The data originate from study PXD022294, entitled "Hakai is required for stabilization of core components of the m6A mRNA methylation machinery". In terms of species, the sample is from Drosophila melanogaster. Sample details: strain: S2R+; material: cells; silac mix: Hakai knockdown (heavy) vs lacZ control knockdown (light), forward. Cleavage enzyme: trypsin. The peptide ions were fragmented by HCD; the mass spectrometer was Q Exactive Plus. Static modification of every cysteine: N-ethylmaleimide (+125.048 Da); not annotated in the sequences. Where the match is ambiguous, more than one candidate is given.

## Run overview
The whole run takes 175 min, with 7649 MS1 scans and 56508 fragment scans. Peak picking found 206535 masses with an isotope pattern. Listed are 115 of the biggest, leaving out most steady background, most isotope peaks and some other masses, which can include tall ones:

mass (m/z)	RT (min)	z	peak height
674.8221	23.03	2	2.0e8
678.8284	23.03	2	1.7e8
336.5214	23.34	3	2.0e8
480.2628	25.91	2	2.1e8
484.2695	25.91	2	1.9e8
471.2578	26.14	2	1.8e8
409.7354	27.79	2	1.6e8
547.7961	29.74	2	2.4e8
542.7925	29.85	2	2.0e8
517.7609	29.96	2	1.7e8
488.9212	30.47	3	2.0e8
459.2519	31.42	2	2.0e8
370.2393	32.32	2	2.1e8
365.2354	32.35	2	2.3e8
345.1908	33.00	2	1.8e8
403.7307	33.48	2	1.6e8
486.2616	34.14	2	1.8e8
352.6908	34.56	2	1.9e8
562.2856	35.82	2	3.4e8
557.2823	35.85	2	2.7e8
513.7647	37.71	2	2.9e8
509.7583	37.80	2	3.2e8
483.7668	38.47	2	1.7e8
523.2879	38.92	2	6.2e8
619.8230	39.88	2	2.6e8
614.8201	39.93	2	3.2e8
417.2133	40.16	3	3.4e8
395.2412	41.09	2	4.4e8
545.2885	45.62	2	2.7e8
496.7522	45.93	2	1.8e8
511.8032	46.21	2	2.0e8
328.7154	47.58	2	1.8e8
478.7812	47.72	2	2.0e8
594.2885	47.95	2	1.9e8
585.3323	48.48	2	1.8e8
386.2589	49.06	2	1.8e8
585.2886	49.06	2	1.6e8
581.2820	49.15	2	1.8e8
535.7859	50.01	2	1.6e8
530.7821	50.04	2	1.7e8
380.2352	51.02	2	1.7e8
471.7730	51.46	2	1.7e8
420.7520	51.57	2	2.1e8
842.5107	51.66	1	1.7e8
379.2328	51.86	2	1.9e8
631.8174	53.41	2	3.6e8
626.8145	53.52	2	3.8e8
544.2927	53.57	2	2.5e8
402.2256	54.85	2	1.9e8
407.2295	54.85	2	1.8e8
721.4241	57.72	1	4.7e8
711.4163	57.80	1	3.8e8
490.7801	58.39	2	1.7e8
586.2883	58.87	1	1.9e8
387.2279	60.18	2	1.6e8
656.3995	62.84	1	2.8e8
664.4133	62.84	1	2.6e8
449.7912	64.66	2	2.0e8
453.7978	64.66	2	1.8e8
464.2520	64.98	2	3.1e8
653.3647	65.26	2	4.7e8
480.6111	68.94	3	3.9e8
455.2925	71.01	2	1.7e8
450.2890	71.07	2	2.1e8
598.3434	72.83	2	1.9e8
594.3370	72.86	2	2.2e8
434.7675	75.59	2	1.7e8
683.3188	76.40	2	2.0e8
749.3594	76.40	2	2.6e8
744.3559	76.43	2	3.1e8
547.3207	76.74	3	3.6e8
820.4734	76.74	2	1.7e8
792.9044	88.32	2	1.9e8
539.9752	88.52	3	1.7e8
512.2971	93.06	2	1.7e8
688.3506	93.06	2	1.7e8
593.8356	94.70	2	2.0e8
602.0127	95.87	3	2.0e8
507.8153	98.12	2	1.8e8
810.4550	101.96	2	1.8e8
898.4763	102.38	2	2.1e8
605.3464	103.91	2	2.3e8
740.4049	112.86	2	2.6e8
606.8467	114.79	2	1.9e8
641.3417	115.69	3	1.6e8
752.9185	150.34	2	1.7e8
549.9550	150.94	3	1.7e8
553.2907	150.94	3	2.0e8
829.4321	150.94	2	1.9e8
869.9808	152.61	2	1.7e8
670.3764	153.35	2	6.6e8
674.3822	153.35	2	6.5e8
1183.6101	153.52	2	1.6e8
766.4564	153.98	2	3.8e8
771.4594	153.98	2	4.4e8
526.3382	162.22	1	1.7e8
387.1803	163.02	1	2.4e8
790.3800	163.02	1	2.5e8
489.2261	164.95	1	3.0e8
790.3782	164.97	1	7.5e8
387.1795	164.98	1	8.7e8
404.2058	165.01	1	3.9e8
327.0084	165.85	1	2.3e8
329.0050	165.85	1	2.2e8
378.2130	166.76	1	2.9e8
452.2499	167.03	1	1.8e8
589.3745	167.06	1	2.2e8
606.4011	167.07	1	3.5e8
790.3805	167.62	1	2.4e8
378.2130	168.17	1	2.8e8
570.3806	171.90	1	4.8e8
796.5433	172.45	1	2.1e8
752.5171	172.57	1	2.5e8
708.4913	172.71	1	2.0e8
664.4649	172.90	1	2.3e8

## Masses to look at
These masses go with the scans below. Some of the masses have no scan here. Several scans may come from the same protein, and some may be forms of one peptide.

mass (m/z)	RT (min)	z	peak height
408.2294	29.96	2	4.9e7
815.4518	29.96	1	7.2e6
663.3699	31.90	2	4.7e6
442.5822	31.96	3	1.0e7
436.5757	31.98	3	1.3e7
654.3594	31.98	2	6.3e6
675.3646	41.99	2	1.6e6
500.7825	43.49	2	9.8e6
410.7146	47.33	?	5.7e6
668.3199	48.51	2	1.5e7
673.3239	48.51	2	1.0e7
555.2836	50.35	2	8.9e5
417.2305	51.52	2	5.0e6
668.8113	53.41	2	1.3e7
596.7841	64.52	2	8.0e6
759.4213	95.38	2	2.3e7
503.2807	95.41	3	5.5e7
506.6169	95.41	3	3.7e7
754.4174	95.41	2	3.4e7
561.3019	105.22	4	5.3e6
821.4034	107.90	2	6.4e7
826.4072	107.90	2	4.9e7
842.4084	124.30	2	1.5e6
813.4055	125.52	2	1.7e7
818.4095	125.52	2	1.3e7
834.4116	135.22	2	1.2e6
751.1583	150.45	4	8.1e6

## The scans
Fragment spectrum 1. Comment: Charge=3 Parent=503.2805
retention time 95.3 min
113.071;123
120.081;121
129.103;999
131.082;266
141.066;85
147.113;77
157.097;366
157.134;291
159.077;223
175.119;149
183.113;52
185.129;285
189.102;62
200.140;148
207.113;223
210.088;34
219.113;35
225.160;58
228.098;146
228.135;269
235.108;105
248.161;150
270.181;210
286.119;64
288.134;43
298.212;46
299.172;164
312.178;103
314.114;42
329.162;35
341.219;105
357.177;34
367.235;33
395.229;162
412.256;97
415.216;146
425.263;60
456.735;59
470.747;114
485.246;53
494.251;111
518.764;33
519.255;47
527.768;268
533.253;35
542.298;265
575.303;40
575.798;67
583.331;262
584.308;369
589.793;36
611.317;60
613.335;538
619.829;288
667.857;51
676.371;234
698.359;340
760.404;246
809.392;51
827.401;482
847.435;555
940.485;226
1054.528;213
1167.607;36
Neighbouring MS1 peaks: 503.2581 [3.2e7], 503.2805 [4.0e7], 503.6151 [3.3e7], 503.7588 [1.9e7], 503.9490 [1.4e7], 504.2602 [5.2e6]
Peptide call: GVLALNLEDGTLHR (very high)
Explained peaks: 175.119 (y1), 312.178 (y2), 425.263 (y3), 583.331 (y5), 698.359 (y6), 827.401 (y7), 940.485 (y8), 470.747 (y8++), 1054.528 (y9), 527.768 (y9++), 1167.607 (y10), 584.308 (y10++), 619.829 (y11++), 676.371 (y12++), 157.097 (b2), 270.181 (b3), 341.219 (b4), 809.392 (y7-H2O), 518.764 (y9-H2O++), 519.255 (y9-NH3++), 575.303 (y10-H2O++), 575.798 (y10-NH3++), 611.317 (y11-NH3++), 667.857 (y12-NH3++), 129.103 (a2), 157.134 (internal-LA-CO), 185.129 (internal-LA), 200.140 (internal-LN-CO), 228.135 (internal-LN), 298.212 (internal-LAL), 299.172 (internal-ALN), 357.177 (internal-NLE), 412.256 (internal-LALN)
Probable co-eluting peptide: GTSFAFFTK, 2+, precursor 503.26. Ions: 147.113 (y1), 159.077 (b2), 248.161 (y2), 395.229 (y3), 542.298 (y4), 613.335 (y5), 760.404 (y6), 847.435 (y7)

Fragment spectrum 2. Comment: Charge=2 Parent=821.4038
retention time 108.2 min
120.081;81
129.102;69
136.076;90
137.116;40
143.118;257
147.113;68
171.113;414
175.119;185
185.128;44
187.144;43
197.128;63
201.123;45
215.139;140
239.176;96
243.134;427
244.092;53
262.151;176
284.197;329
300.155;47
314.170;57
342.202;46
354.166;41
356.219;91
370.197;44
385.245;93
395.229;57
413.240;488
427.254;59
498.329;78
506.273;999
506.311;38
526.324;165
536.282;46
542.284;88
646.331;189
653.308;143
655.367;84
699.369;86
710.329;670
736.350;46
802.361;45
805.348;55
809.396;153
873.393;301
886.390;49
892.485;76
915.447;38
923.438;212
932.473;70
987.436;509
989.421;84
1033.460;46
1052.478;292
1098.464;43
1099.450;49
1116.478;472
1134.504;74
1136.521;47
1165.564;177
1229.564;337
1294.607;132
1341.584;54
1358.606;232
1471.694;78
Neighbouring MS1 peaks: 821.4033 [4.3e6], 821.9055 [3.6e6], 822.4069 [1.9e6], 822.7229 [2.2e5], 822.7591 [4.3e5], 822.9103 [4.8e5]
Peptide call: AVIELENYGM(+15.99)PFSR (very high)
Explained peaks: 175.119 (y1), 262.151 (y2), 506.273 (y4), 653.308 (y5), 710.329 (y6), 873.393 (y7), 987.436 (y8), 1116.478 (y9), 1229.564 (y10), 1358.606 (y11), 1471.694 (y12), 736.350 (y12++), 171.113 (b2), 284.197 (b3), 413.240 (b4), 526.324 (b5), 655.367 (b6), 932.473 (b8), 1136.521 (b10), 646.331 (y6-CH4SO), 809.396 (y7-CH4SO), 923.438 (y8-CH4SO), 1052.478 (y9-CH4SO), 1098.464 (y9-H2O), 1099.450 (y9-NH3), 1165.564 (y10-CH4SO), 1294.607 (y11-CH4SO), 1341.584 (y11-NH3), 395.229 (b4-H2O), 915.447 (b8-NH3), 143.118 (a2), 385.245 (a4), 498.329 (a5), 215.139 (internal-IE-CO), 243.134 (internal-IE), 244.092 (internal-EN), 342.202 (internal-VIE), 356.219 (internal-IEL), 120.081 (immonium F), 136.076 (immonium Y)

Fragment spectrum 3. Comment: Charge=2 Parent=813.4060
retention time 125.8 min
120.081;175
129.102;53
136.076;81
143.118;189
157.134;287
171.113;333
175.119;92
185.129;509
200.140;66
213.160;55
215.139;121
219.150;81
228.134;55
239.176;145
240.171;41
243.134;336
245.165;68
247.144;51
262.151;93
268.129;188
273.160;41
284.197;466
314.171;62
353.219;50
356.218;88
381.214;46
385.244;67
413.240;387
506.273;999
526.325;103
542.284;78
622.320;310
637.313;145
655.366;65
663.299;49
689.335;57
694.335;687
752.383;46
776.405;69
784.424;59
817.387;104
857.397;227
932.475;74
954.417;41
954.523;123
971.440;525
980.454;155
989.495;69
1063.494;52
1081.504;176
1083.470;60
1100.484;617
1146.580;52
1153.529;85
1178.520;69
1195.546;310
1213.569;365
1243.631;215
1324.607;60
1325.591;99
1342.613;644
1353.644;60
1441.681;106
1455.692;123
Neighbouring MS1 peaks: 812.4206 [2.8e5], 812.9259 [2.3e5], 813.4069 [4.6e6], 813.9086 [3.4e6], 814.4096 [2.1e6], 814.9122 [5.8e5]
Against scan 2, this peptide measures about 16.00 Da lighter. Recurring here: scan 2's b3, b4, b5, b6, b8, y1, y2 and y4. Shifted by that mass: scan 2's y5 to 637.313, y6 to 694.335, y7 to 857.397, y8 to 971.440, y9 to 1100.484.
Peptide call: AVIELENYGMPFSR (very high)
Explained peaks: 175.119 (y1), 262.151 (y2), 506.273 (y4), 637.313 (y5), 694.335 (y6), 857.397 (y7), 971.440 (y8), 1100.484 (y9), 1213.569 (y10), 1342.613 (y11), 1455.692 (y12), 171.113 (b2), 284.197 (b3), 413.240 (b4), 526.325 (b5), 655.366 (b6), 932.475 (b8), 989.495 (b9), 954.417 (y8-NH3), 1324.607 (y11-H2O), 1325.591 (y11-NH3), 663.299 (y11-NH3++), 752.383 (b7-NH3), 143.118 (a2), 385.244 (a4), 213.160 (internal-VI), 215.139 (internal-IE-CO), 243.134 (internal-IE), 356.218 (internal-IEL), 120.081 (immonium F), 136.076 (immonium Y)

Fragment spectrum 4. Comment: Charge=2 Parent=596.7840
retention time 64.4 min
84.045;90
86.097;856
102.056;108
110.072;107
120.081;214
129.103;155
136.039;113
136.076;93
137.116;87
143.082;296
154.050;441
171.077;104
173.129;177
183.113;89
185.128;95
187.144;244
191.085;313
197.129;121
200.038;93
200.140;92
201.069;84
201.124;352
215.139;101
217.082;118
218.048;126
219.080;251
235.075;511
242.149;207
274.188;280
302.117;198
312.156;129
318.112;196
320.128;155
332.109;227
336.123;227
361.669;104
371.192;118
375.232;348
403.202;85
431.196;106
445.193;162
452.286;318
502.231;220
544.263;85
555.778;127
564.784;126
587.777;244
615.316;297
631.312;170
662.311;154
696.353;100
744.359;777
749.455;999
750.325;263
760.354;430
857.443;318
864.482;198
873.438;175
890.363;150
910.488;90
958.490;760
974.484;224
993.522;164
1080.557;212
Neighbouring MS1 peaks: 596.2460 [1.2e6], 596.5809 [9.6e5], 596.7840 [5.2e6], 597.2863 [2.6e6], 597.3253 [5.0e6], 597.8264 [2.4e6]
Peptide call: SM(+15.99)TIEIMEGR(+10.01) (very high)
Explained peaks: 185.128 (y1), 242.149 (y2), 371.192 (y3), 502.231 (y4), 615.316 (y5), 744.359 (y6), 857.443 (y7), 958.490 (y8), 235.075 (b2), 336.123 (b3), 544.263 (y9-H2O++), 171.077 (b2-CH4SO), 318.112 (b3-H2O), 431.196 (b4-H2O), 564.784 (p-CH4SO++), 587.777 (p-H2O++), 84.045 (immonium E-H2O), 86.097 (immonium L/I), 102.056 (immonium E)

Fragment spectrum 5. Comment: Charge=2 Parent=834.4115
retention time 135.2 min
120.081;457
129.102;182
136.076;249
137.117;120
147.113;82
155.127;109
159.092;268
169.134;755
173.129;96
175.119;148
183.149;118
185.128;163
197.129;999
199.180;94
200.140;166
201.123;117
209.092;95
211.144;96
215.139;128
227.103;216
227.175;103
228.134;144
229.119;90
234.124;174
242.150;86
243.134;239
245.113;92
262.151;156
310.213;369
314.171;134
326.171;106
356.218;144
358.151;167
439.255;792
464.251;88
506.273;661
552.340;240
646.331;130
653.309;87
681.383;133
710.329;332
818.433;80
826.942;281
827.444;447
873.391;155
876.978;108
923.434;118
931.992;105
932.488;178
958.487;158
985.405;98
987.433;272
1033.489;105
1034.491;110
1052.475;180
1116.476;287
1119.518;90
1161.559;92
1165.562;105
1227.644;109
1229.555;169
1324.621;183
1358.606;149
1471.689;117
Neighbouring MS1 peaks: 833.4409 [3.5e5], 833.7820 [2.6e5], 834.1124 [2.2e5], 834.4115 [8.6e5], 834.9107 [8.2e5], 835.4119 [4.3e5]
Relative to scan 2, the neutral mass is about 26.02 Da heavier. Shared peaks include that scan's y5, y6, y7, y8, y9, y10, y11 and y12. Shifted by that mass: that scan's b2 to 197.129, b3 to 310.213, b4 to 439.255, b5 to 552.340, b6 to 681.383.
Peptide call: (+26.02)-AVIELENYGM(+15.99)PFSR (high)
Explained peaks: 175.119 (y1), 262.151 (y2), 506.273 (y4), 653.309 (y5), 710.329 (y6), 873.391 (y7), 987.433 (y8), 1116.476 (y9), 1229.555 (y10), 1358.606 (y11), 1471.689 (y12), 197.129 (b2), 310.213 (b3), 439.255 (b4), 552.340 (b5), 681.383 (b6), 958.487 (b8), 646.331 (y6-CH4SO), 923.434 (y8-CH4SO), 1052.475 (y9-CH4SO), 1165.562 (y10-CH4SO), 169.134 (a2), 215.139 (internal-IE-CO), 243.134 (internal-IE), 356.218 (internal-IEL), 120.081 (immonium F), 136.076 (immonium Y)

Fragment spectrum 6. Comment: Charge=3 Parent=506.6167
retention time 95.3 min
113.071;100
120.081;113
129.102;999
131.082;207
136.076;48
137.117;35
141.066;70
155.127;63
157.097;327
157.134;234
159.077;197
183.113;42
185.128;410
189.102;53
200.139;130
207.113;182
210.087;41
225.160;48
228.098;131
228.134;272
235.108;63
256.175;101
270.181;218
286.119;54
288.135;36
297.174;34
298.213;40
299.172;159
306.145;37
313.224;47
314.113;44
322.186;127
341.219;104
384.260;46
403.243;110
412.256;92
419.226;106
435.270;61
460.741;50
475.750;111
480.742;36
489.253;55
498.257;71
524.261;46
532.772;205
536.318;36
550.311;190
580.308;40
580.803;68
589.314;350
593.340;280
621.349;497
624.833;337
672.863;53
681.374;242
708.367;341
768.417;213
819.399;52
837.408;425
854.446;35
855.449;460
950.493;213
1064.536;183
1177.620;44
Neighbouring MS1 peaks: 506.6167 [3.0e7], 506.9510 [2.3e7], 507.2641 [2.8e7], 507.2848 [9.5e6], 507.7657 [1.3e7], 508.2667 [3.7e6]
Compared with scan 1, this peptide measures about 10.01 Da heavier. Shared peaks include that scan's b2, b3 and b4. Moved by the same mass: that scan's y1 to 185.128, y2 to 322.186, y3 to 435.270, y5 to 593.340, y6 to 708.367.
Peptide call: GVLALNLEDGTLHR(+10.01) (very high)
Explained peaks: 185.128 (y1), 322.186 (y2), 435.270 (y3), 536.318 (y4), 593.340 (y5), 297.174 (y5++), 708.367 (y6), 837.408 (y7), 950.493 (y8), 475.750 (y8++), 1064.536 (y9), 532.772 (y9++), 1177.620 (y10), 589.314 (y10++), 624.833 (y11++), 681.374 (y12++), 157.097 (b2), 270.181 (b3), 341.219 (b4), 819.399 (y7-H2O), 524.261 (y9-NH3++), 580.308 (y10-H2O++), 580.803 (y10-NH3++), 672.863 (y12-NH3++), 129.102 (a2), 313.224 (a4), 131.082 (internal-GT-CO), 141.066 (internal-GT-H2O), 159.077 (internal-GT), 200.139 (internal-LN-CO), 228.134 (internal-LN), 298.213 (internal-LAL), 299.172 (internal-ALN), 412.256 (internal-LALN)

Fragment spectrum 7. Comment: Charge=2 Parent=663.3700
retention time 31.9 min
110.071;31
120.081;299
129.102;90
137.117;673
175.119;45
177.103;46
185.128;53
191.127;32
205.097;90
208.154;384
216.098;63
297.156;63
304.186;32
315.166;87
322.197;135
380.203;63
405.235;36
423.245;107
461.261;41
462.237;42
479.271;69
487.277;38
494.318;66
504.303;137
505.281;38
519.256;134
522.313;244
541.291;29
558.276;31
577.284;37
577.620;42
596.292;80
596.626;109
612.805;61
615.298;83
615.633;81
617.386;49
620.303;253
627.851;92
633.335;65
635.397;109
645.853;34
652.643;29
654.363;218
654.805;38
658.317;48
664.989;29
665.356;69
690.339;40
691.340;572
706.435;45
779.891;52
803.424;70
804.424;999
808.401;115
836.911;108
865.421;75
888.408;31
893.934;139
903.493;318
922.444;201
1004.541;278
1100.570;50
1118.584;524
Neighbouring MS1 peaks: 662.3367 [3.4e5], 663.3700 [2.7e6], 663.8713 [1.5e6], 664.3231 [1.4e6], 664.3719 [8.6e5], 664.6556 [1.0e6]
Peptide call: AK(+8.01)NTVIATGGYGR(+10.01) (very high)
Explained peaks: 185.128 (y1), 462.237 (y4), 519.256 (y5), 620.303 (y6), 691.340 (y7), 804.424 (y8), 903.493 (y9), 1004.541 (y10), 1118.584 (y11), 627.851 (y12++), 208.154 (b2), 322.197 (b3), 423.245 (b4), 522.313 (b5), 635.397 (b6), 706.435 (b7), 1100.570 (y11-H2O), 191.127 (b2-NH3), 304.186 (b3-H2O), 405.235 (b4-H2O), 504.303 (b5-H2O), 505.281 (b5-NH3), 617.386 (b6-H2O), 494.318 (a5), 654.363 (p-H2O++), 216.098 (internal-NT), 297.156 (internal-NTV-H2O), 315.166 (internal-NTV)

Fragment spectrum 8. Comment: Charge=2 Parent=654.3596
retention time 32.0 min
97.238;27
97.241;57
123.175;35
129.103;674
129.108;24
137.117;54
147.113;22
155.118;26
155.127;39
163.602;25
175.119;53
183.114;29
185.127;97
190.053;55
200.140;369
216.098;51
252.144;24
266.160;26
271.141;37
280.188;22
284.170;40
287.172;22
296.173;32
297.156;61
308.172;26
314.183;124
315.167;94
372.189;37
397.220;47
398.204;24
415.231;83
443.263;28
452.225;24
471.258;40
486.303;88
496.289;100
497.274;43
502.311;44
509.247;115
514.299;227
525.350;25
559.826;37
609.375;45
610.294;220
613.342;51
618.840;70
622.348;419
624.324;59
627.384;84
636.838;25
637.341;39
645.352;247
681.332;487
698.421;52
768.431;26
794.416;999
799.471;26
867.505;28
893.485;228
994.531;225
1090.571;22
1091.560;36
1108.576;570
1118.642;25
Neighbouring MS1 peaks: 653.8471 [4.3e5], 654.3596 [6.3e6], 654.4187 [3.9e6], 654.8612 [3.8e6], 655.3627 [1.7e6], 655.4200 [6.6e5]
Peptide call: AKNTVIATGGYGR (very high)
Explained peaks: 175.119 (y1), 452.225 (y4), 509.247 (y5), 610.294 (y6), 681.332 (y7), 794.416 (y8), 893.485 (y9), 994.531 (y10), 1108.576 (y11), 618.840 (y12++), 200.140 (b2), 314.183 (b3), 415.231 (b4), 514.299 (b5), 627.384 (b6), 698.421 (b7), 799.471 (b8), 1090.571 (y11-H2O), 183.114 (b2-NH3), 296.173 (b3-H2O), 297.156 (b3-NH3), 397.220 (b4-H2O), 398.204 (b4-NH3), 496.289 (b5-H2O), 497.274 (b5-NH3), 609.375 (b6-H2O), 486.303 (a5), 645.352 (p-H2O++), 185.127 (internal-IA), 216.098 (internal-NT), 315.167 (internal-NTV), 443.263 (internal-KNTV)

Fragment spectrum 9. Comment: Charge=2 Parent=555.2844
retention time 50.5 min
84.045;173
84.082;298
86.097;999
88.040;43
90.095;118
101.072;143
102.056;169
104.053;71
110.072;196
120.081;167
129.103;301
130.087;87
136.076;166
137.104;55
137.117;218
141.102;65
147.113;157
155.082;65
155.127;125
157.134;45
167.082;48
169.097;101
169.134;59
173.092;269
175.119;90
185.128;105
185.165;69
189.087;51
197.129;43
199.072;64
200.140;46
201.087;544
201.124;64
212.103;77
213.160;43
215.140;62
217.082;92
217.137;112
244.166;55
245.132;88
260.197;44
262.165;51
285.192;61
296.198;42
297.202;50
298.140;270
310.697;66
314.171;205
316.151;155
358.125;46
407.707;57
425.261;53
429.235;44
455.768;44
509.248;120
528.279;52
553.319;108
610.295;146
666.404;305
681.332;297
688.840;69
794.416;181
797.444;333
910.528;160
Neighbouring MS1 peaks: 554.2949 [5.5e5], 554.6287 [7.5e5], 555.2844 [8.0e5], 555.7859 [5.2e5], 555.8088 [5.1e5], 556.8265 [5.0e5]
Compared with scan 8, the neutral mass is about 198.15 Da lighter. The peaks in common include that scan's y1, y5, y6, y7 and y8. Moved by the same mass: that scan's b4 to 217.082 (b2 here), b5 to 316.151 (b3 here), b6 to 429.235 (b4 here).
Peptide call: N(+0.98)TVIATGGYGR (very high)
Explained peaks: 175.119 (y1), 509.248 (y5), 610.295 (y6), 681.332 (y7), 794.416 (y8), 217.082 (b2), 316.151 (b3), 429.235 (b4), 199.072 (b2-H2O), 298.140 (b3-H2O), 88.040 (a1), 189.087 (a2), 86.097 (immonium L/I), 136.076 (immonium Y)

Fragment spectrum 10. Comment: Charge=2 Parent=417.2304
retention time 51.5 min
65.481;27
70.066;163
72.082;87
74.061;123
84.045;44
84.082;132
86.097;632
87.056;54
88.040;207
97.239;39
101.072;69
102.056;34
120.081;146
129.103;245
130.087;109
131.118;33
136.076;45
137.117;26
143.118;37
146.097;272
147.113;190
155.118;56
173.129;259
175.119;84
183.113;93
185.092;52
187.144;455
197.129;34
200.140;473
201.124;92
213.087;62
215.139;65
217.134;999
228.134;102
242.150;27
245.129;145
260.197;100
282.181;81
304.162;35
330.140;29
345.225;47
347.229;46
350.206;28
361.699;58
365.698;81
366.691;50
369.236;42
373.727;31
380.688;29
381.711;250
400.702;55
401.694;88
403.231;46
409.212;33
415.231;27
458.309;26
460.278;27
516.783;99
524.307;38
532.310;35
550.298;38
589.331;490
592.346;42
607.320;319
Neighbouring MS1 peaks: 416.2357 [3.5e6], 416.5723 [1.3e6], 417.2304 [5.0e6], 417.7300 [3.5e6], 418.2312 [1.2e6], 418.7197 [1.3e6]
Peptide call: (+26.02)-AFGGQSLK (moderate)
Explained peaks: 147.113 (y1), 260.197 (y2), 347.229 (y3), 532.310 (y5), 589.331 (y6), 245.129 (b2), 129.103 (y1-H2O), 130.087 (y1-NH3), 70.066 (a1), 217.134 (a2), 330.140 (internal-GGQS), 84.045 (immonium Q-NH3), 84.082 (immonium K-NH3), 86.097 (immonium L/I), 101.072 (immonium Q), 120.081 (immonium F)

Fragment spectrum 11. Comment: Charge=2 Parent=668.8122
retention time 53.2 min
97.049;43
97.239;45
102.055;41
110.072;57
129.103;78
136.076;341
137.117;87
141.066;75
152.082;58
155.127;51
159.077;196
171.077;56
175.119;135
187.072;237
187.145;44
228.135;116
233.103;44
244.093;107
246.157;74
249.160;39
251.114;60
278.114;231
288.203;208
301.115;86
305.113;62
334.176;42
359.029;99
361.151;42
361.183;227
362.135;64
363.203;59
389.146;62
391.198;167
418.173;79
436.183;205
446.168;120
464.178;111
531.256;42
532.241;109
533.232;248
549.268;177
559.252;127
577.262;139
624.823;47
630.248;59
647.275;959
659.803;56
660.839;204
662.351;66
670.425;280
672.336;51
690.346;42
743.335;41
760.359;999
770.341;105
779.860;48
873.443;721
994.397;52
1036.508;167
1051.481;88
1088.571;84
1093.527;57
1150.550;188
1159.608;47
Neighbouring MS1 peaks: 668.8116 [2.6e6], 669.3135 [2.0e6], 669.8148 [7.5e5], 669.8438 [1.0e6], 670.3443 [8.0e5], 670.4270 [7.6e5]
Peptide call: GEGGYLINGN(+0.98)GER (very high)
Explained peaks: 175.119 (y1), 361.183 (y3), 533.232 (y5), 647.275 (y6), 760.359 (y7), 873.443 (y8), 1036.508 (y9), 1093.527 (y10), 1150.550 (y11), 187.072 (b2), 244.093 (b3), 301.115 (b4), 464.178 (b5), 577.262 (b6), 690.346 (b7), 630.248 (y6-NH3), 743.335 (y7-NH3), 446.168 (b5-H2O), 559.252 (b6-H2O), 672.336 (b7-H2O), 159.077 (a2), 436.183 (a5), 549.268 (a6), 662.351 (a7), 659.803 (p-H2O++), 228.135 (internal-IN), 278.114 (internal-GGY), 334.176 (internal-GYL), 391.198 (internal-GGYL), 102.055 (immonium E), 136.076 (immonium Y)

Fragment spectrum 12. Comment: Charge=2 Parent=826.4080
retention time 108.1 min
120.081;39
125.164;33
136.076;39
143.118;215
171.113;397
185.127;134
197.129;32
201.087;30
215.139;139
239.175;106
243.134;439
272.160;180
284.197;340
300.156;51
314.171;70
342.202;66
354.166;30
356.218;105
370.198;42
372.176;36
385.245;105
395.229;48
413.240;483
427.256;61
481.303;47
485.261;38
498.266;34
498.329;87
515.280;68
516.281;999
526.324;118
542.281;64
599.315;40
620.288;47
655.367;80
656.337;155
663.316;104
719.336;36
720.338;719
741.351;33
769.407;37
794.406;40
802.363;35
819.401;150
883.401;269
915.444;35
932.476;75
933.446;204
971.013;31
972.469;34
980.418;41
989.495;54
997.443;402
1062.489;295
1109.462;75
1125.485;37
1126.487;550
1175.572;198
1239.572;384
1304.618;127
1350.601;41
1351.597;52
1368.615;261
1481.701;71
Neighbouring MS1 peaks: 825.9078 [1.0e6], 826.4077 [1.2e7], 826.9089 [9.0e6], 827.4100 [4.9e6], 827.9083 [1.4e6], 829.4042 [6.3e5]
Against scan 2, the neutral mass is about 10.01 Da heavier. The peaks in common include that scan's b2, b3, b4, b5, b6 and b8. Shifted by that mass: that scan's y1 to 185.127, y2 to 272.160, y4 to 516.281, y5 to 663.316, y6 to 720.338.
Peptide call: AVIELENYGM(+15.99)PFSR(+10.01) (very high)
Explained peaks: 185.127 (y1), 272.160 (y2), 516.281 (y4), 663.316 (y5), 720.338 (y6), 883.401 (y7), 997.443 (y8), 1126.487 (y9), 1239.572 (y10), 620.288 (y10++), 1368.615 (y11), 1481.701 (y12), 741.351 (y12++), 171.113 (b2), 284.197 (b3), 413.240 (b4), 526.324 (b5), 655.367 (b6), 769.407 (b7), 932.476 (b8), 989.495 (b9), 498.266 (y4-H2O), 599.315 (y5-CH4SO), 656.337 (y6-CH4SO), 819.401 (y7-CH4SO), 933.446 (y8-CH4SO), 980.418 (y8-NH3), 1062.489 (y9-CH4SO), 1109.462 (y9-NH3), 1175.572 (y10-CH4SO), 1304.618 (y11-CH4SO), 1350.601 (y11-H2O), 1351.597 (y11-NH3), 395.229 (b4-H2O), 915.444 (b8-NH3), 972.469 (b9-NH3), 143.118 (a2), 385.245 (a4), 498.329 (a5), 794.406 (p-CH4SO++), 215.139 (internal-IE-CO), 243.134 (internal-IE), 342.202 (internal-VIE), 354.166 (internal-ELE-H2O), 356.218 (internal-IEL), 372.176 (internal-ELE), 485.261 (internal-IELE), 120.081 (immonium F), 136.076 (immonium Y)

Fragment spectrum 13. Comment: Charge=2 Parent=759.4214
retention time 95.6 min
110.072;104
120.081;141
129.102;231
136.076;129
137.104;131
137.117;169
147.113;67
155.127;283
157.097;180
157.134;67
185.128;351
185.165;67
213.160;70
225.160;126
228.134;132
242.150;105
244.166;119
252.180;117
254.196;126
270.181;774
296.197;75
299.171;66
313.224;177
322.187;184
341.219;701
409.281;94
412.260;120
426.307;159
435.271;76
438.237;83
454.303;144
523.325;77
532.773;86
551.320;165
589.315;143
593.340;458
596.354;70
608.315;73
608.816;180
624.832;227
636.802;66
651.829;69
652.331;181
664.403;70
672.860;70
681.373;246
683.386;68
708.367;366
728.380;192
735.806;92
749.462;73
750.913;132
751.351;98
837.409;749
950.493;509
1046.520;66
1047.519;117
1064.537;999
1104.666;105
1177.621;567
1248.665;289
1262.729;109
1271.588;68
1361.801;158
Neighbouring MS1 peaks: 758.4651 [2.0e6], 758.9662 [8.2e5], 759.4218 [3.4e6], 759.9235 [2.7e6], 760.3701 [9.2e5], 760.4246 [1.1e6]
The same neutral mass as scan 6, at another charge and at about the same time. Shared peaks include that scan's y7, y8, y9, y9++, y10, y10++, y11++ and y12++.
Peptide call: GVLALNLEDGTLHR(+10.01) (very high)
Explained peaks: 185.128 (y1), 322.187 (y2), 435.271 (y3), 593.340 (y5), 708.367 (y6), 837.409 (y7), 950.493 (y8), 1064.537 (y9), 532.773 (y9++), 1177.621 (y10), 589.315 (y10++), 1248.665 (y11), 624.832 (y11++), 681.373 (y12++), 157.097 (b2), 270.181 (b3), 341.219 (b4), 454.303 (b5), 1046.520 (y9-H2O), 1047.519 (y9-NH3), 672.860 (y12-NH3++), 551.320 (b6-NH3), 664.403 (b7-NH3), 129.102 (a2), 313.224 (a4), 426.307 (a5), 750.913 (p-NH3++), 185.165 (internal-VL-CO), 213.160 (internal-VL), 228.134 (internal-LN), 299.171 (internal-ALN), 110.072 (immonium H)

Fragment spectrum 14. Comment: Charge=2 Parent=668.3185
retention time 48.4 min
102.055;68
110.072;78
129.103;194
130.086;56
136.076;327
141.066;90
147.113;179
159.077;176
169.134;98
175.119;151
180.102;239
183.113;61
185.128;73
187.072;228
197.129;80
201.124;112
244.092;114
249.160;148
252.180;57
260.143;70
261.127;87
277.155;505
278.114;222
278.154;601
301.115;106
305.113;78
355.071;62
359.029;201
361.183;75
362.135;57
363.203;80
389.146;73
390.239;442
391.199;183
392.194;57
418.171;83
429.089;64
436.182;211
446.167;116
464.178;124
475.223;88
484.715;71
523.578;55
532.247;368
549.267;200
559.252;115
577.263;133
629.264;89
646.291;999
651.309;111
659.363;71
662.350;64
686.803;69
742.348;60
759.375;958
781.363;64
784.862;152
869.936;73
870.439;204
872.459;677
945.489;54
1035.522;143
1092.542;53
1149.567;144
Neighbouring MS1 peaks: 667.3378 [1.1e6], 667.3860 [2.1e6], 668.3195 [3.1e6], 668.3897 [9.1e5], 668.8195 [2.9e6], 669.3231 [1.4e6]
Against scan 11, this peptide measures about 0.99 Da lighter. Recurring here: scan 11's b2, b3, b4, b5, b6, y1 and y3. Moved by the same mass: scan 11's y5 to 532.247, y6 to 646.291, y7 to 759.375, y8 to 872.459, y9 to 1035.522.
Peptide call: GEGGYLINGNGER (very high)
Explained peaks: 175.119 (y1), 361.183 (y3), 475.223 (y4), 532.247 (y5), 646.291 (y6), 759.375 (y7), 872.459 (y8), 1035.522 (y9), 1092.542 (y10), 1149.567 (y11), 187.072 (b2), 244.092 (b3), 301.115 (b4), 464.178 (b5), 577.263 (b6), 629.264 (y6-NH3), 742.348 (y7-NH3), 446.167 (b5-H2O), 559.252 (b6-H2O), 159.077 (a2), 436.182 (a5), 549.267 (a6), 249.160 (internal-YL-CO), 277.155 (internal-YL), 278.114 (internal-GGY), 390.239 (internal-YLI), 391.199 (internal-GGYL), 102.055 (immonium E), 136.076 (immonium Y)

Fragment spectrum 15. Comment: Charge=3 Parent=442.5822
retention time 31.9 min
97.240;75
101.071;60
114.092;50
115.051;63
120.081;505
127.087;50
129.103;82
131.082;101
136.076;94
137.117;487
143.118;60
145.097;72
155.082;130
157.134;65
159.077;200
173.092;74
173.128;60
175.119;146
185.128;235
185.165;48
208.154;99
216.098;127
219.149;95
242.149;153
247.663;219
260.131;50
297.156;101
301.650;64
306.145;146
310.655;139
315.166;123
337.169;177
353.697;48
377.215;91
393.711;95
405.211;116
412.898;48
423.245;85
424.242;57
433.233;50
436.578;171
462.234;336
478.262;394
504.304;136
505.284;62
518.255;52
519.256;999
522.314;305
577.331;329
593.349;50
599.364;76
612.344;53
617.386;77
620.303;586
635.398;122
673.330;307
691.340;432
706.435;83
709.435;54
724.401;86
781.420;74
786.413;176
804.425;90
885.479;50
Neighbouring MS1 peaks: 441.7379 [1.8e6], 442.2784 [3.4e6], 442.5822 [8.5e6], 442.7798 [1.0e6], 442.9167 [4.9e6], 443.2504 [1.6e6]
Same neutral mass as scan 7, in a different charge state and at about the same time. The peaks in common include that scan's b6, b7, y1, y4, y5, y6, y7 and y8.
Peptide call: AK(+8.01)NTVIATGGYGR(+10.01) (very high)
Explained peaks: 185.128 (y1), 242.149 (y2), 405.211 (y3), 462.234 (y4), 519.256 (y5), 260.131 (y5++), 620.303 (y6), 310.655 (y6++), 691.340 (y7), 804.425 (y8), 208.154 (b2), 423.245 (b4), 522.314 (b5), 635.398 (b6), 706.435 (b7), 301.650 (y6-H2O++), 673.330 (y7-H2O), 337.169 (y7-H2O++), 786.413 (y8-H2O), 393.711 (y8-H2O++), 885.479 (y9-H2O), 504.304 (b5-H2O), 505.284 (b5-NH3), 617.386 (b6-H2O), 424.242 (b9-NH3++), 436.578 (p-H2O+++), 115.051 (internal-GG), 131.082 (internal-TG-CO), 145.097 (internal-AT-CO), 155.082 (internal-AT-H2O), 159.077 (internal-TG), 173.092 (internal-AT), 216.098 (internal-NT), 297.156 (internal-NTV-H2O), 315.166 (internal-NTV), 136.076 (immonium Y)

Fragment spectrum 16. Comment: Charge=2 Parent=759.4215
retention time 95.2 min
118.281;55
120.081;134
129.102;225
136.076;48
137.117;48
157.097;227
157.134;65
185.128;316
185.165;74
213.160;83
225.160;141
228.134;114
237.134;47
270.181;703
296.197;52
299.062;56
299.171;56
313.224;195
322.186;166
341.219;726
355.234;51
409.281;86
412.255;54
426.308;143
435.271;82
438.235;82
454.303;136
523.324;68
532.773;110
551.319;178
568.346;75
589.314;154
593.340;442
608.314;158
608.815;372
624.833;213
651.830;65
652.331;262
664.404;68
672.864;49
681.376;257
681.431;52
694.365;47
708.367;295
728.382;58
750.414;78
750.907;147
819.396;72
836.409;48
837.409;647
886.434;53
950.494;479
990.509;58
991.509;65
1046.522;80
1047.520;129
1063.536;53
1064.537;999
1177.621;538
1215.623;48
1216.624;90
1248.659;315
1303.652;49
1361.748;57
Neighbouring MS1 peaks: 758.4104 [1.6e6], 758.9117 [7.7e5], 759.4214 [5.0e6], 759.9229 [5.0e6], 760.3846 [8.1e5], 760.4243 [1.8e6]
Same neutral mass as scan 6, in a different charge state and at about the same time. The peaks in common include scan 6's y7, y8, y9, y9++, y10, y10++, y11++ and y12++.
Peptide call: GVLALNLEDGTLHR(+10.01) (very high)
Explained peaks: 185.128 (y1), 322.186 (y2), 435.271 (y3), 593.340 (y5), 708.367 (y6), 837.409 (y7), 950.494 (y8), 1064.537 (y9), 532.773 (y9++), 1177.621 (y10), 589.314 (y10++), 1248.659 (y11), 624.833 (y11++), 1361.748 (y12), 681.376 (y12++), 157.097 (b2), 270.181 (b3), 341.219 (b4), 454.303 (b5), 568.346 (b6), 681.431 (b7), 819.396 (y7-H2O), 1046.522 (y9-H2O), 1047.520 (y9-NH3), 672.864 (y12-NH3++), 551.319 (b6-NH3), 664.404 (b7-NH3), 129.102 (a2), 313.224 (a4), 426.308 (a5), 750.414 (p-H2O++), 750.907 (p-NH3++), 185.165 (internal-VL-CO), 213.160 (internal-VL), 228.134 (internal-LN), 299.171 (internal-ALN), 412.255 (internal-LALN)

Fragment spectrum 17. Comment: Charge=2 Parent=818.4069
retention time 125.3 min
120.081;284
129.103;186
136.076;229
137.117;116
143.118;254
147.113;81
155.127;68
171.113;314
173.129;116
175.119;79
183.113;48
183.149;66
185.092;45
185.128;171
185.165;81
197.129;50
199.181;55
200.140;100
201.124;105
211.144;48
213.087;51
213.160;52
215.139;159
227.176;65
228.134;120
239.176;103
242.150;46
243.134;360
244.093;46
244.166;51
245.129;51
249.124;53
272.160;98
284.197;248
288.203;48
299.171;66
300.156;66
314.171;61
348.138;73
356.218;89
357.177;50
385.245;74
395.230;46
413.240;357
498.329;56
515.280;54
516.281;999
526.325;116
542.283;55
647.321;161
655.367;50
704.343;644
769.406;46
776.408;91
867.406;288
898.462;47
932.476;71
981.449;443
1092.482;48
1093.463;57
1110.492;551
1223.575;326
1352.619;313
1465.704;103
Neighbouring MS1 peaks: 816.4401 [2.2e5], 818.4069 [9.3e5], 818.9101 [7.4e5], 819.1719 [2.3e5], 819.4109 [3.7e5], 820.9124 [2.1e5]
Against scan 3, the neutral mass is about 10.00 Da heavier. The peaks in common include scan 3's b2, b3, b4, b5, b6 and b8. Shifted by that mass: that scan's y2 to 272.160, y4 to 516.281, y5 to 647.321, y6 to 704.343, y7 to 867.406.
Peptide call: AVIELENYGMPFSR(+10.01) (very high)
Explained peaks: 185.128 (y1), 272.160 (y2), 516.281 (y4), 647.321 (y5), 704.343 (y6), 867.406 (y7), 981.449 (y8), 1110.492 (y9), 1223.575 (y10), 1352.619 (y11), 1465.704 (y12), 171.113 (b2), 284.197 (b3), 413.240 (b4), 526.325 (b5), 655.367 (b6), 769.406 (b7), 932.476 (b8), 1092.482 (y9-H2O), 1093.463 (y9-NH3), 395.230 (b4-H2O), 143.118 (a2), 385.245 (a4), 498.329 (a5), 185.165 (internal-VI-CO), 213.160 (internal-VI), 215.139 (internal-IE-CO), 243.134 (internal-IE), 244.093 (internal-EN), 245.129 (internal-PF), 356.218 (internal-IEL), 357.177 (internal-LEN), 120.081 (immonium F), 136.076 (immonium Y)

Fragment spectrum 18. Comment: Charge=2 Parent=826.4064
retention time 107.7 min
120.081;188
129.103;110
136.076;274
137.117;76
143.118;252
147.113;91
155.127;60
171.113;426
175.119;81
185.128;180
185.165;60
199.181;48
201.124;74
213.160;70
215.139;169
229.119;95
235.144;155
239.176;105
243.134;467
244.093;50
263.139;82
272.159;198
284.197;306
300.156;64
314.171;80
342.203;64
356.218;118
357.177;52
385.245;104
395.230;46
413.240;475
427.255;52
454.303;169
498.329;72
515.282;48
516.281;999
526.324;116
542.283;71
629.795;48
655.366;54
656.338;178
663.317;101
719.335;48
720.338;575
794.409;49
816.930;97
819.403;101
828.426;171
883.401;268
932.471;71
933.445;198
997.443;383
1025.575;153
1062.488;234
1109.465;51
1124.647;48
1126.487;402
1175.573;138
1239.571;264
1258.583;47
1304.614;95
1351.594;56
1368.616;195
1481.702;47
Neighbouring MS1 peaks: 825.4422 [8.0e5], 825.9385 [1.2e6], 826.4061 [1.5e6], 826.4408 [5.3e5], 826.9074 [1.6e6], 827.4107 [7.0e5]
The same precursor as scan 12 and at about the same time. Recurring here: that scan's y5, y6, y7, y8, y9, y10, y11 and y12.
Peptide call: AVIELENYGM(+15.99)PFSR(+10.01) (very high)
Explained peaks: 185.128 (y1), 272.159 (y2), 516.281 (y4), 663.317 (y5), 720.338 (y6), 883.401 (y7), 997.443 (y8), 1126.487 (y9), 1239.571 (y10), 1368.616 (y11), 1481.702 (y12), 171.113 (b2), 284.197 (b3), 413.240 (b4), 526.324 (b5), 655.366 (b6), 932.471 (b8), 656.338 (y6-CH4SO), 819.403 (y7-CH4SO), 933.445 (y8-CH4SO), 1062.488 (y9-CH4SO), 1109.465 (y9-NH3), 1175.573 (y10-CH4SO), 1304.614 (y11-CH4SO), 1351.594 (y11-NH3), 395.230 (b4-H2O), 143.118 (a2), 385.245 (a4), 498.329 (a5), 794.409 (p-CH4SO++), 185.165 (internal-VI-CO), 213.160 (internal-VI), 215.139 (internal-IE-CO), 243.134 (internal-IE), 244.093 (internal-EN), 342.203 (internal-VIE), 356.218 (internal-IEL), 357.177 (internal-LEN), 120.081 (immonium F), 136.076 (immonium Y)

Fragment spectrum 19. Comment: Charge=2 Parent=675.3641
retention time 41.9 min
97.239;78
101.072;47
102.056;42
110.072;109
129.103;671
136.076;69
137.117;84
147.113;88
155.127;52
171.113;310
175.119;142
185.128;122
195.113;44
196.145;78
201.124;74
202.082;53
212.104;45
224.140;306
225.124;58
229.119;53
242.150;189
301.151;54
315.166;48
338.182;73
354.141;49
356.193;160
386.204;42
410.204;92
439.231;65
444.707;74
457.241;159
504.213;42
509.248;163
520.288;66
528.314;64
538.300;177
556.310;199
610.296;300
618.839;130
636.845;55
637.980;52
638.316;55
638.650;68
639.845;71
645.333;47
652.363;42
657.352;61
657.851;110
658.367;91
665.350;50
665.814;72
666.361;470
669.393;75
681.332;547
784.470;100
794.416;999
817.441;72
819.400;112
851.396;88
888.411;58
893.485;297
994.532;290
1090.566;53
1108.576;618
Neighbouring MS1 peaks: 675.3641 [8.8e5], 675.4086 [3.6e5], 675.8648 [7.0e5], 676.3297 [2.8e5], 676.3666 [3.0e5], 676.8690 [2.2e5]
Against scan 8, this peptide measures about 42.01 Da heavier. Shared peaks include scan 8's y5, y6, y7, y8, y9, y10, y11 and y12++. Moved by the same mass: that scan's b2 to 242.150, b3 to 356.193, b4 to 457.241, b5 to 556.310, b6 to 669.393.
Peptide call: (+42.01)-AKNTVIATGGYGR (high)
Explained peaks: 175.119 (y1), 509.248 (y5), 610.296 (y6), 681.332 (y7), 794.416 (y8), 893.485 (y9), 994.532 (y10), 1108.576 (y11), 618.839 (y12++), 242.150 (b2), 356.193 (b3), 457.241 (b4), 556.310 (b5), 669.393 (b6), 1090.566 (y11-H2O), 224.140 (b2-H2O), 225.124 (b2-NH3), 338.182 (b3-H2O), 439.231 (b4-H2O), 538.300 (b5-H2O), 652.363 (b6-NH3), 528.314 (a5), 666.361 (p-H2O++), 185.128 (internal-IA), 201.124 (internal-TV), 315.166 (internal-NTV), 136.076 (immonium Y)

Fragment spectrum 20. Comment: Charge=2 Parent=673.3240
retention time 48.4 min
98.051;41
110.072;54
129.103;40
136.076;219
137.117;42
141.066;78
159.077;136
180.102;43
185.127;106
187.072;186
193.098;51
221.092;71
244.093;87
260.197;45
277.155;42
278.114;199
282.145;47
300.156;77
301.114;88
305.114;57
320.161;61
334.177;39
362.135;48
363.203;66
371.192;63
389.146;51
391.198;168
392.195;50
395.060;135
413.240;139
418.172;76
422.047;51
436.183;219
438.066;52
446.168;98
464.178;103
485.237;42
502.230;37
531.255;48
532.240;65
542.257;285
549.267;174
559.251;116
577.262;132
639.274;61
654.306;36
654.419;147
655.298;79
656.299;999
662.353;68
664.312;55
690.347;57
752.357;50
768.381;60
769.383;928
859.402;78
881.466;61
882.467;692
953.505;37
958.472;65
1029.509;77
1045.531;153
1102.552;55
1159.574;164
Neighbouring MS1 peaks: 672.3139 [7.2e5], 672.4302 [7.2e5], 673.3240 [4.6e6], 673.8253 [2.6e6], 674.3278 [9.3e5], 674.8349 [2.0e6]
Compared with scan 14, this peptide measures about 10.01 Da heavier. Recurring here: that scan's b2, b3, b4, b5 and b6. Shifted by that mass: that scan's y1 to 185.127, y3 to 371.192, y4 to 485.237, y5 to 542.257, y6 to 656.299.
Peptide call: GEGGYLINGNGER(+10.01) (very high)
Explained peaks: 185.127 (y1), 371.192 (y3), 485.237 (y4), 542.257 (y5), 656.299 (y6), 769.383 (y7), 882.467 (y8), 1045.531 (y9), 1102.552 (y10), 1159.574 (y11), 187.072 (b2), 244.093 (b3), 301.114 (b4), 464.178 (b5), 577.262 (b6), 690.347 (b7), 639.274 (y6-NH3), 752.357 (y7-NH3), 446.168 (b5-H2O), 559.251 (b6-H2O), 159.077 (a2), 436.183 (a5), 549.267 (a6), 662.353 (a7), 664.312 (p-H2O++), 193.098 (internal-GY-CO), 221.092 (internal-GY), 277.155 (internal-YL), 278.114 (internal-GGY), 334.177 (internal-GYL), 391.198 (internal-GGYL), 136.076 (immonium Y)

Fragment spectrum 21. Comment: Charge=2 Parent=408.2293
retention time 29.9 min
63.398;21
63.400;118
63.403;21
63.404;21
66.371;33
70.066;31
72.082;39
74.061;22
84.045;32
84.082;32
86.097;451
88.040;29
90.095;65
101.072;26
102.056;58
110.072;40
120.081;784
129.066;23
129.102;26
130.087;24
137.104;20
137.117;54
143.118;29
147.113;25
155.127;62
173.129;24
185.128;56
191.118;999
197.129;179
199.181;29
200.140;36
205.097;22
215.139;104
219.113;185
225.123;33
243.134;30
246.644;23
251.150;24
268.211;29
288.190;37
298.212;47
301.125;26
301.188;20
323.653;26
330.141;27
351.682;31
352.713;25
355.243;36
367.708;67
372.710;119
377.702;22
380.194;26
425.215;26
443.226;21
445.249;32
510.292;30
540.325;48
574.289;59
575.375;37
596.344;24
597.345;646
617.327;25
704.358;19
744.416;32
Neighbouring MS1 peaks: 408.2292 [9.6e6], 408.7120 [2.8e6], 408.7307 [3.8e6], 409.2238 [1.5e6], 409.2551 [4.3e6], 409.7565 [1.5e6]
Peptide call: AFGGQSLK(+8.01) (very high)
Explained peaks: 155.127 (y1), 268.211 (y2), 355.243 (y3), 540.325 (y5), 597.345 (y6), 744.416 (y7), 372.710 (y7++), 219.113 (b2), 137.117 (y1-H2O), 191.118 (a2), 205.097 (internal-FG), 330.141 (internal-GGQS), 84.045 (immonium Q-NH3), 86.097 (immonium L/I), 101.072 (immonium Q), 120.081 (immonium F)

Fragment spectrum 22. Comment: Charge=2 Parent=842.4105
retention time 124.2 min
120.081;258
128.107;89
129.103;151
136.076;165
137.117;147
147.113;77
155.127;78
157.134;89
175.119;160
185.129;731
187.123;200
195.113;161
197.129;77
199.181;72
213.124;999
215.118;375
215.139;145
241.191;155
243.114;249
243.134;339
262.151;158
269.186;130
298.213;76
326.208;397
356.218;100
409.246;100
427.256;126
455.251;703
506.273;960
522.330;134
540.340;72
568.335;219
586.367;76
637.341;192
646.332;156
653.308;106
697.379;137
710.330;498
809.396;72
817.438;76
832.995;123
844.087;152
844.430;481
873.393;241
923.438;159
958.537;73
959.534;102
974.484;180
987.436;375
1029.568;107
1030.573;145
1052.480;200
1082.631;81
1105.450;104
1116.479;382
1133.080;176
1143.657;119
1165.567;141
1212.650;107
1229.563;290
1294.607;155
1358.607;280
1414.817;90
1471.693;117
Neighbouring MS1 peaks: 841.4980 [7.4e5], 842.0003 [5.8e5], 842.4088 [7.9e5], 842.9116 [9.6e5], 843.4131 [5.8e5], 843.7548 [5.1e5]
Compared with scan 2, the neutral mass is about 42.01 Da heavier. The peaks in common include that scan's y5, y6, y7, y8, y9, y10, y11 and y12. Moved by the same mass: scan 2's b2 to 213.124, b3 to 326.208, b4 to 455.251, b5 to 568.335, b6 to 697.379.
Peptide call: (+42.01)-AVIELENYGM(+15.99)PFSR (high)
Explained peaks: 175.119 (y1), 262.151 (y2), 506.273 (y4), 653.308 (y5), 710.330 (y6), 873.393 (y7), 987.436 (y8), 1116.479 (y9), 1229.563 (y10), 1358.607 (y11), 1471.693 (y12), 213.124 (b2), 326.208 (b3), 455.251 (b4), 568.335 (b5), 697.379 (b6), 974.484 (b8), 646.332 (y6-CH4SO), 809.396 (y7-CH4SO), 923.438 (y8-CH4SO), 1052.480 (y9-CH4SO), 1165.567 (y10-CH4SO), 1294.607 (y11-CH4SO), 195.113 (b2-H2O), 185.129 (a2), 298.213 (a3), 427.256 (a4), 540.340 (a5), 215.139 (internal-IE-CO), 243.134 (internal-IE), 356.218 (internal-IEL), 120.081 (immonium F), 136.076 (immonium Y)

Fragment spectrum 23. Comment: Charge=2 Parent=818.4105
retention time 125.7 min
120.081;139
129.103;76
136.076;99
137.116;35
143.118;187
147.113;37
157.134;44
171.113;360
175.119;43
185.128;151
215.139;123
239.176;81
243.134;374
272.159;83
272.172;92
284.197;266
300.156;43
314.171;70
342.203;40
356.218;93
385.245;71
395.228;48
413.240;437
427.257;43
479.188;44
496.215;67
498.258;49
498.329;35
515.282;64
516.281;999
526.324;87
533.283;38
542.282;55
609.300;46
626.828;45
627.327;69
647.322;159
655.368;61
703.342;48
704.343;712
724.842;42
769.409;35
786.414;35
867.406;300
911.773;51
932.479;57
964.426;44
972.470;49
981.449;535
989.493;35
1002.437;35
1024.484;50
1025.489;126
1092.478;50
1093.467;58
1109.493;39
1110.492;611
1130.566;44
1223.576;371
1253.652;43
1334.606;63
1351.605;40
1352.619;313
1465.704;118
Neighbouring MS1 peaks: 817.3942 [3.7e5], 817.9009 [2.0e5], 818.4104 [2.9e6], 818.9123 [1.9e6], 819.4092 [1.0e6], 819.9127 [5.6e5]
The same precursor as scan 17 and at about the same time. Recurring here: scan 17's y5, y6, y7, y8, y9, y10, y11 and y12.
Peptide call: AVIELENYGMPFSR(+10.01) (very high)
Explained peaks: 185.128 (y1), 272.159 (y2), 516.281 (y4), 647.322 (y5), 704.343 (y6), 867.406 (y7), 981.449 (y8), 1110.492 (y9), 1223.576 (y10), 1352.619 (y11), 1465.704 (y12), 171.113 (b2), 284.197 (b3), 413.240 (b4), 526.324 (b5), 655.368 (b6), 769.409 (b7), 932.479 (b8), 989.493 (b9), 964.426 (y8-NH3), 1092.478 (y9-H2O), 1093.467 (y9-NH3), 1334.606 (y11-H2O), 724.842 (y12-NH3++), 395.228 (b4-H2O), 972.470 (b9-NH3), 143.118 (a2), 385.245 (a4), 498.329 (a5), 215.139 (internal-IE-CO), 243.134 (internal-IE), 342.203 (internal-VIE), 356.218 (internal-IEL), 120.081 (immonium F), 136.076 (immonium Y)

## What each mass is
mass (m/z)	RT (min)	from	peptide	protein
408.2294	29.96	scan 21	AFGGQSLK(+8.01)	SdhA
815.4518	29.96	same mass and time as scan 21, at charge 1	AFGGQSLK(+8.01)	SdhA
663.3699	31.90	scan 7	AK(+8.01)NTVIATGGYGR(+10.01)	SdhA
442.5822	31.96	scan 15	AK(+8.01)NTVIATGGYGR(+10.01)	SdhA
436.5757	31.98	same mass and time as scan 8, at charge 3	AKNTVIATGGYGR	SdhA
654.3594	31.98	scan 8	AKNTVIATGGYGR	SdhA
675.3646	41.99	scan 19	(+42.01)-AKNTVIATGGYGR	SdhA
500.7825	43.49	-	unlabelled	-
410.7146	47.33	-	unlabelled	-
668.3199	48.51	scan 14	GEGGYLINGNGER	SdhA
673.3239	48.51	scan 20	GEGGYLINGNGER(+10.01)	SdhA
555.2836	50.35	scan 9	N(+0.98)TVIATGGYGR	SdhA
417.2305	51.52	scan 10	(+26.02)-AFGGQSLK (uncertain)	SdhA, if the peptide is right
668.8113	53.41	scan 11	GEGGYLINGN(+0.98)GER	SdhA
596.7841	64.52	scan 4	SM(+15.99)TIEIMEGR(+10.01)	SdhA
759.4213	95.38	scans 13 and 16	GVLALNLEDGTLHR(+10.01)	SdhA
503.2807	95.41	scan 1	GVLALNLEDGTLHR	SdhA
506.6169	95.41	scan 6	GVLALNLEDGTLHR(+10.01)	SdhA
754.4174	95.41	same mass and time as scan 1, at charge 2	GVLALNLEDGTLHR	SdhA
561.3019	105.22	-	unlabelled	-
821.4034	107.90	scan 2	AVIELENYGM(+15.99)PFSR	SdhA
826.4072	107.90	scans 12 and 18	AVIELENYGM(+15.99)PFSR(+10.01)	SdhA
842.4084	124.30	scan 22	(+42.01)-AVIELENYGM(+15.99)PFSR	SdhA
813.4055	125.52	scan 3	AVIELENYGMPFSR	SdhA
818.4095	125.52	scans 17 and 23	AVIELENYGMPFSR(+10.01)	SdhA
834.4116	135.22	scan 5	(+26.02)-AVIELENYGM(+15.99)PFSR	SdhA
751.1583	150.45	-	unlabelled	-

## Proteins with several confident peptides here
- Scans 1, 2, 3, 4, 5, 6, 7, 8, 9, 11, 12, 13, 14, 15, 16, 17, 18, 19, 20, 21, 22 and 23: 7 peptides of Succinate dehydrogenase [ubiquinone] flavoprotein subunit, mitochondrial (SdhA, Q94523). These scans cover residues 146-159, 169-176, 230-243, 246-258, 310-322 and 343-352 of its 661 residues. Scan 10 may belong here too.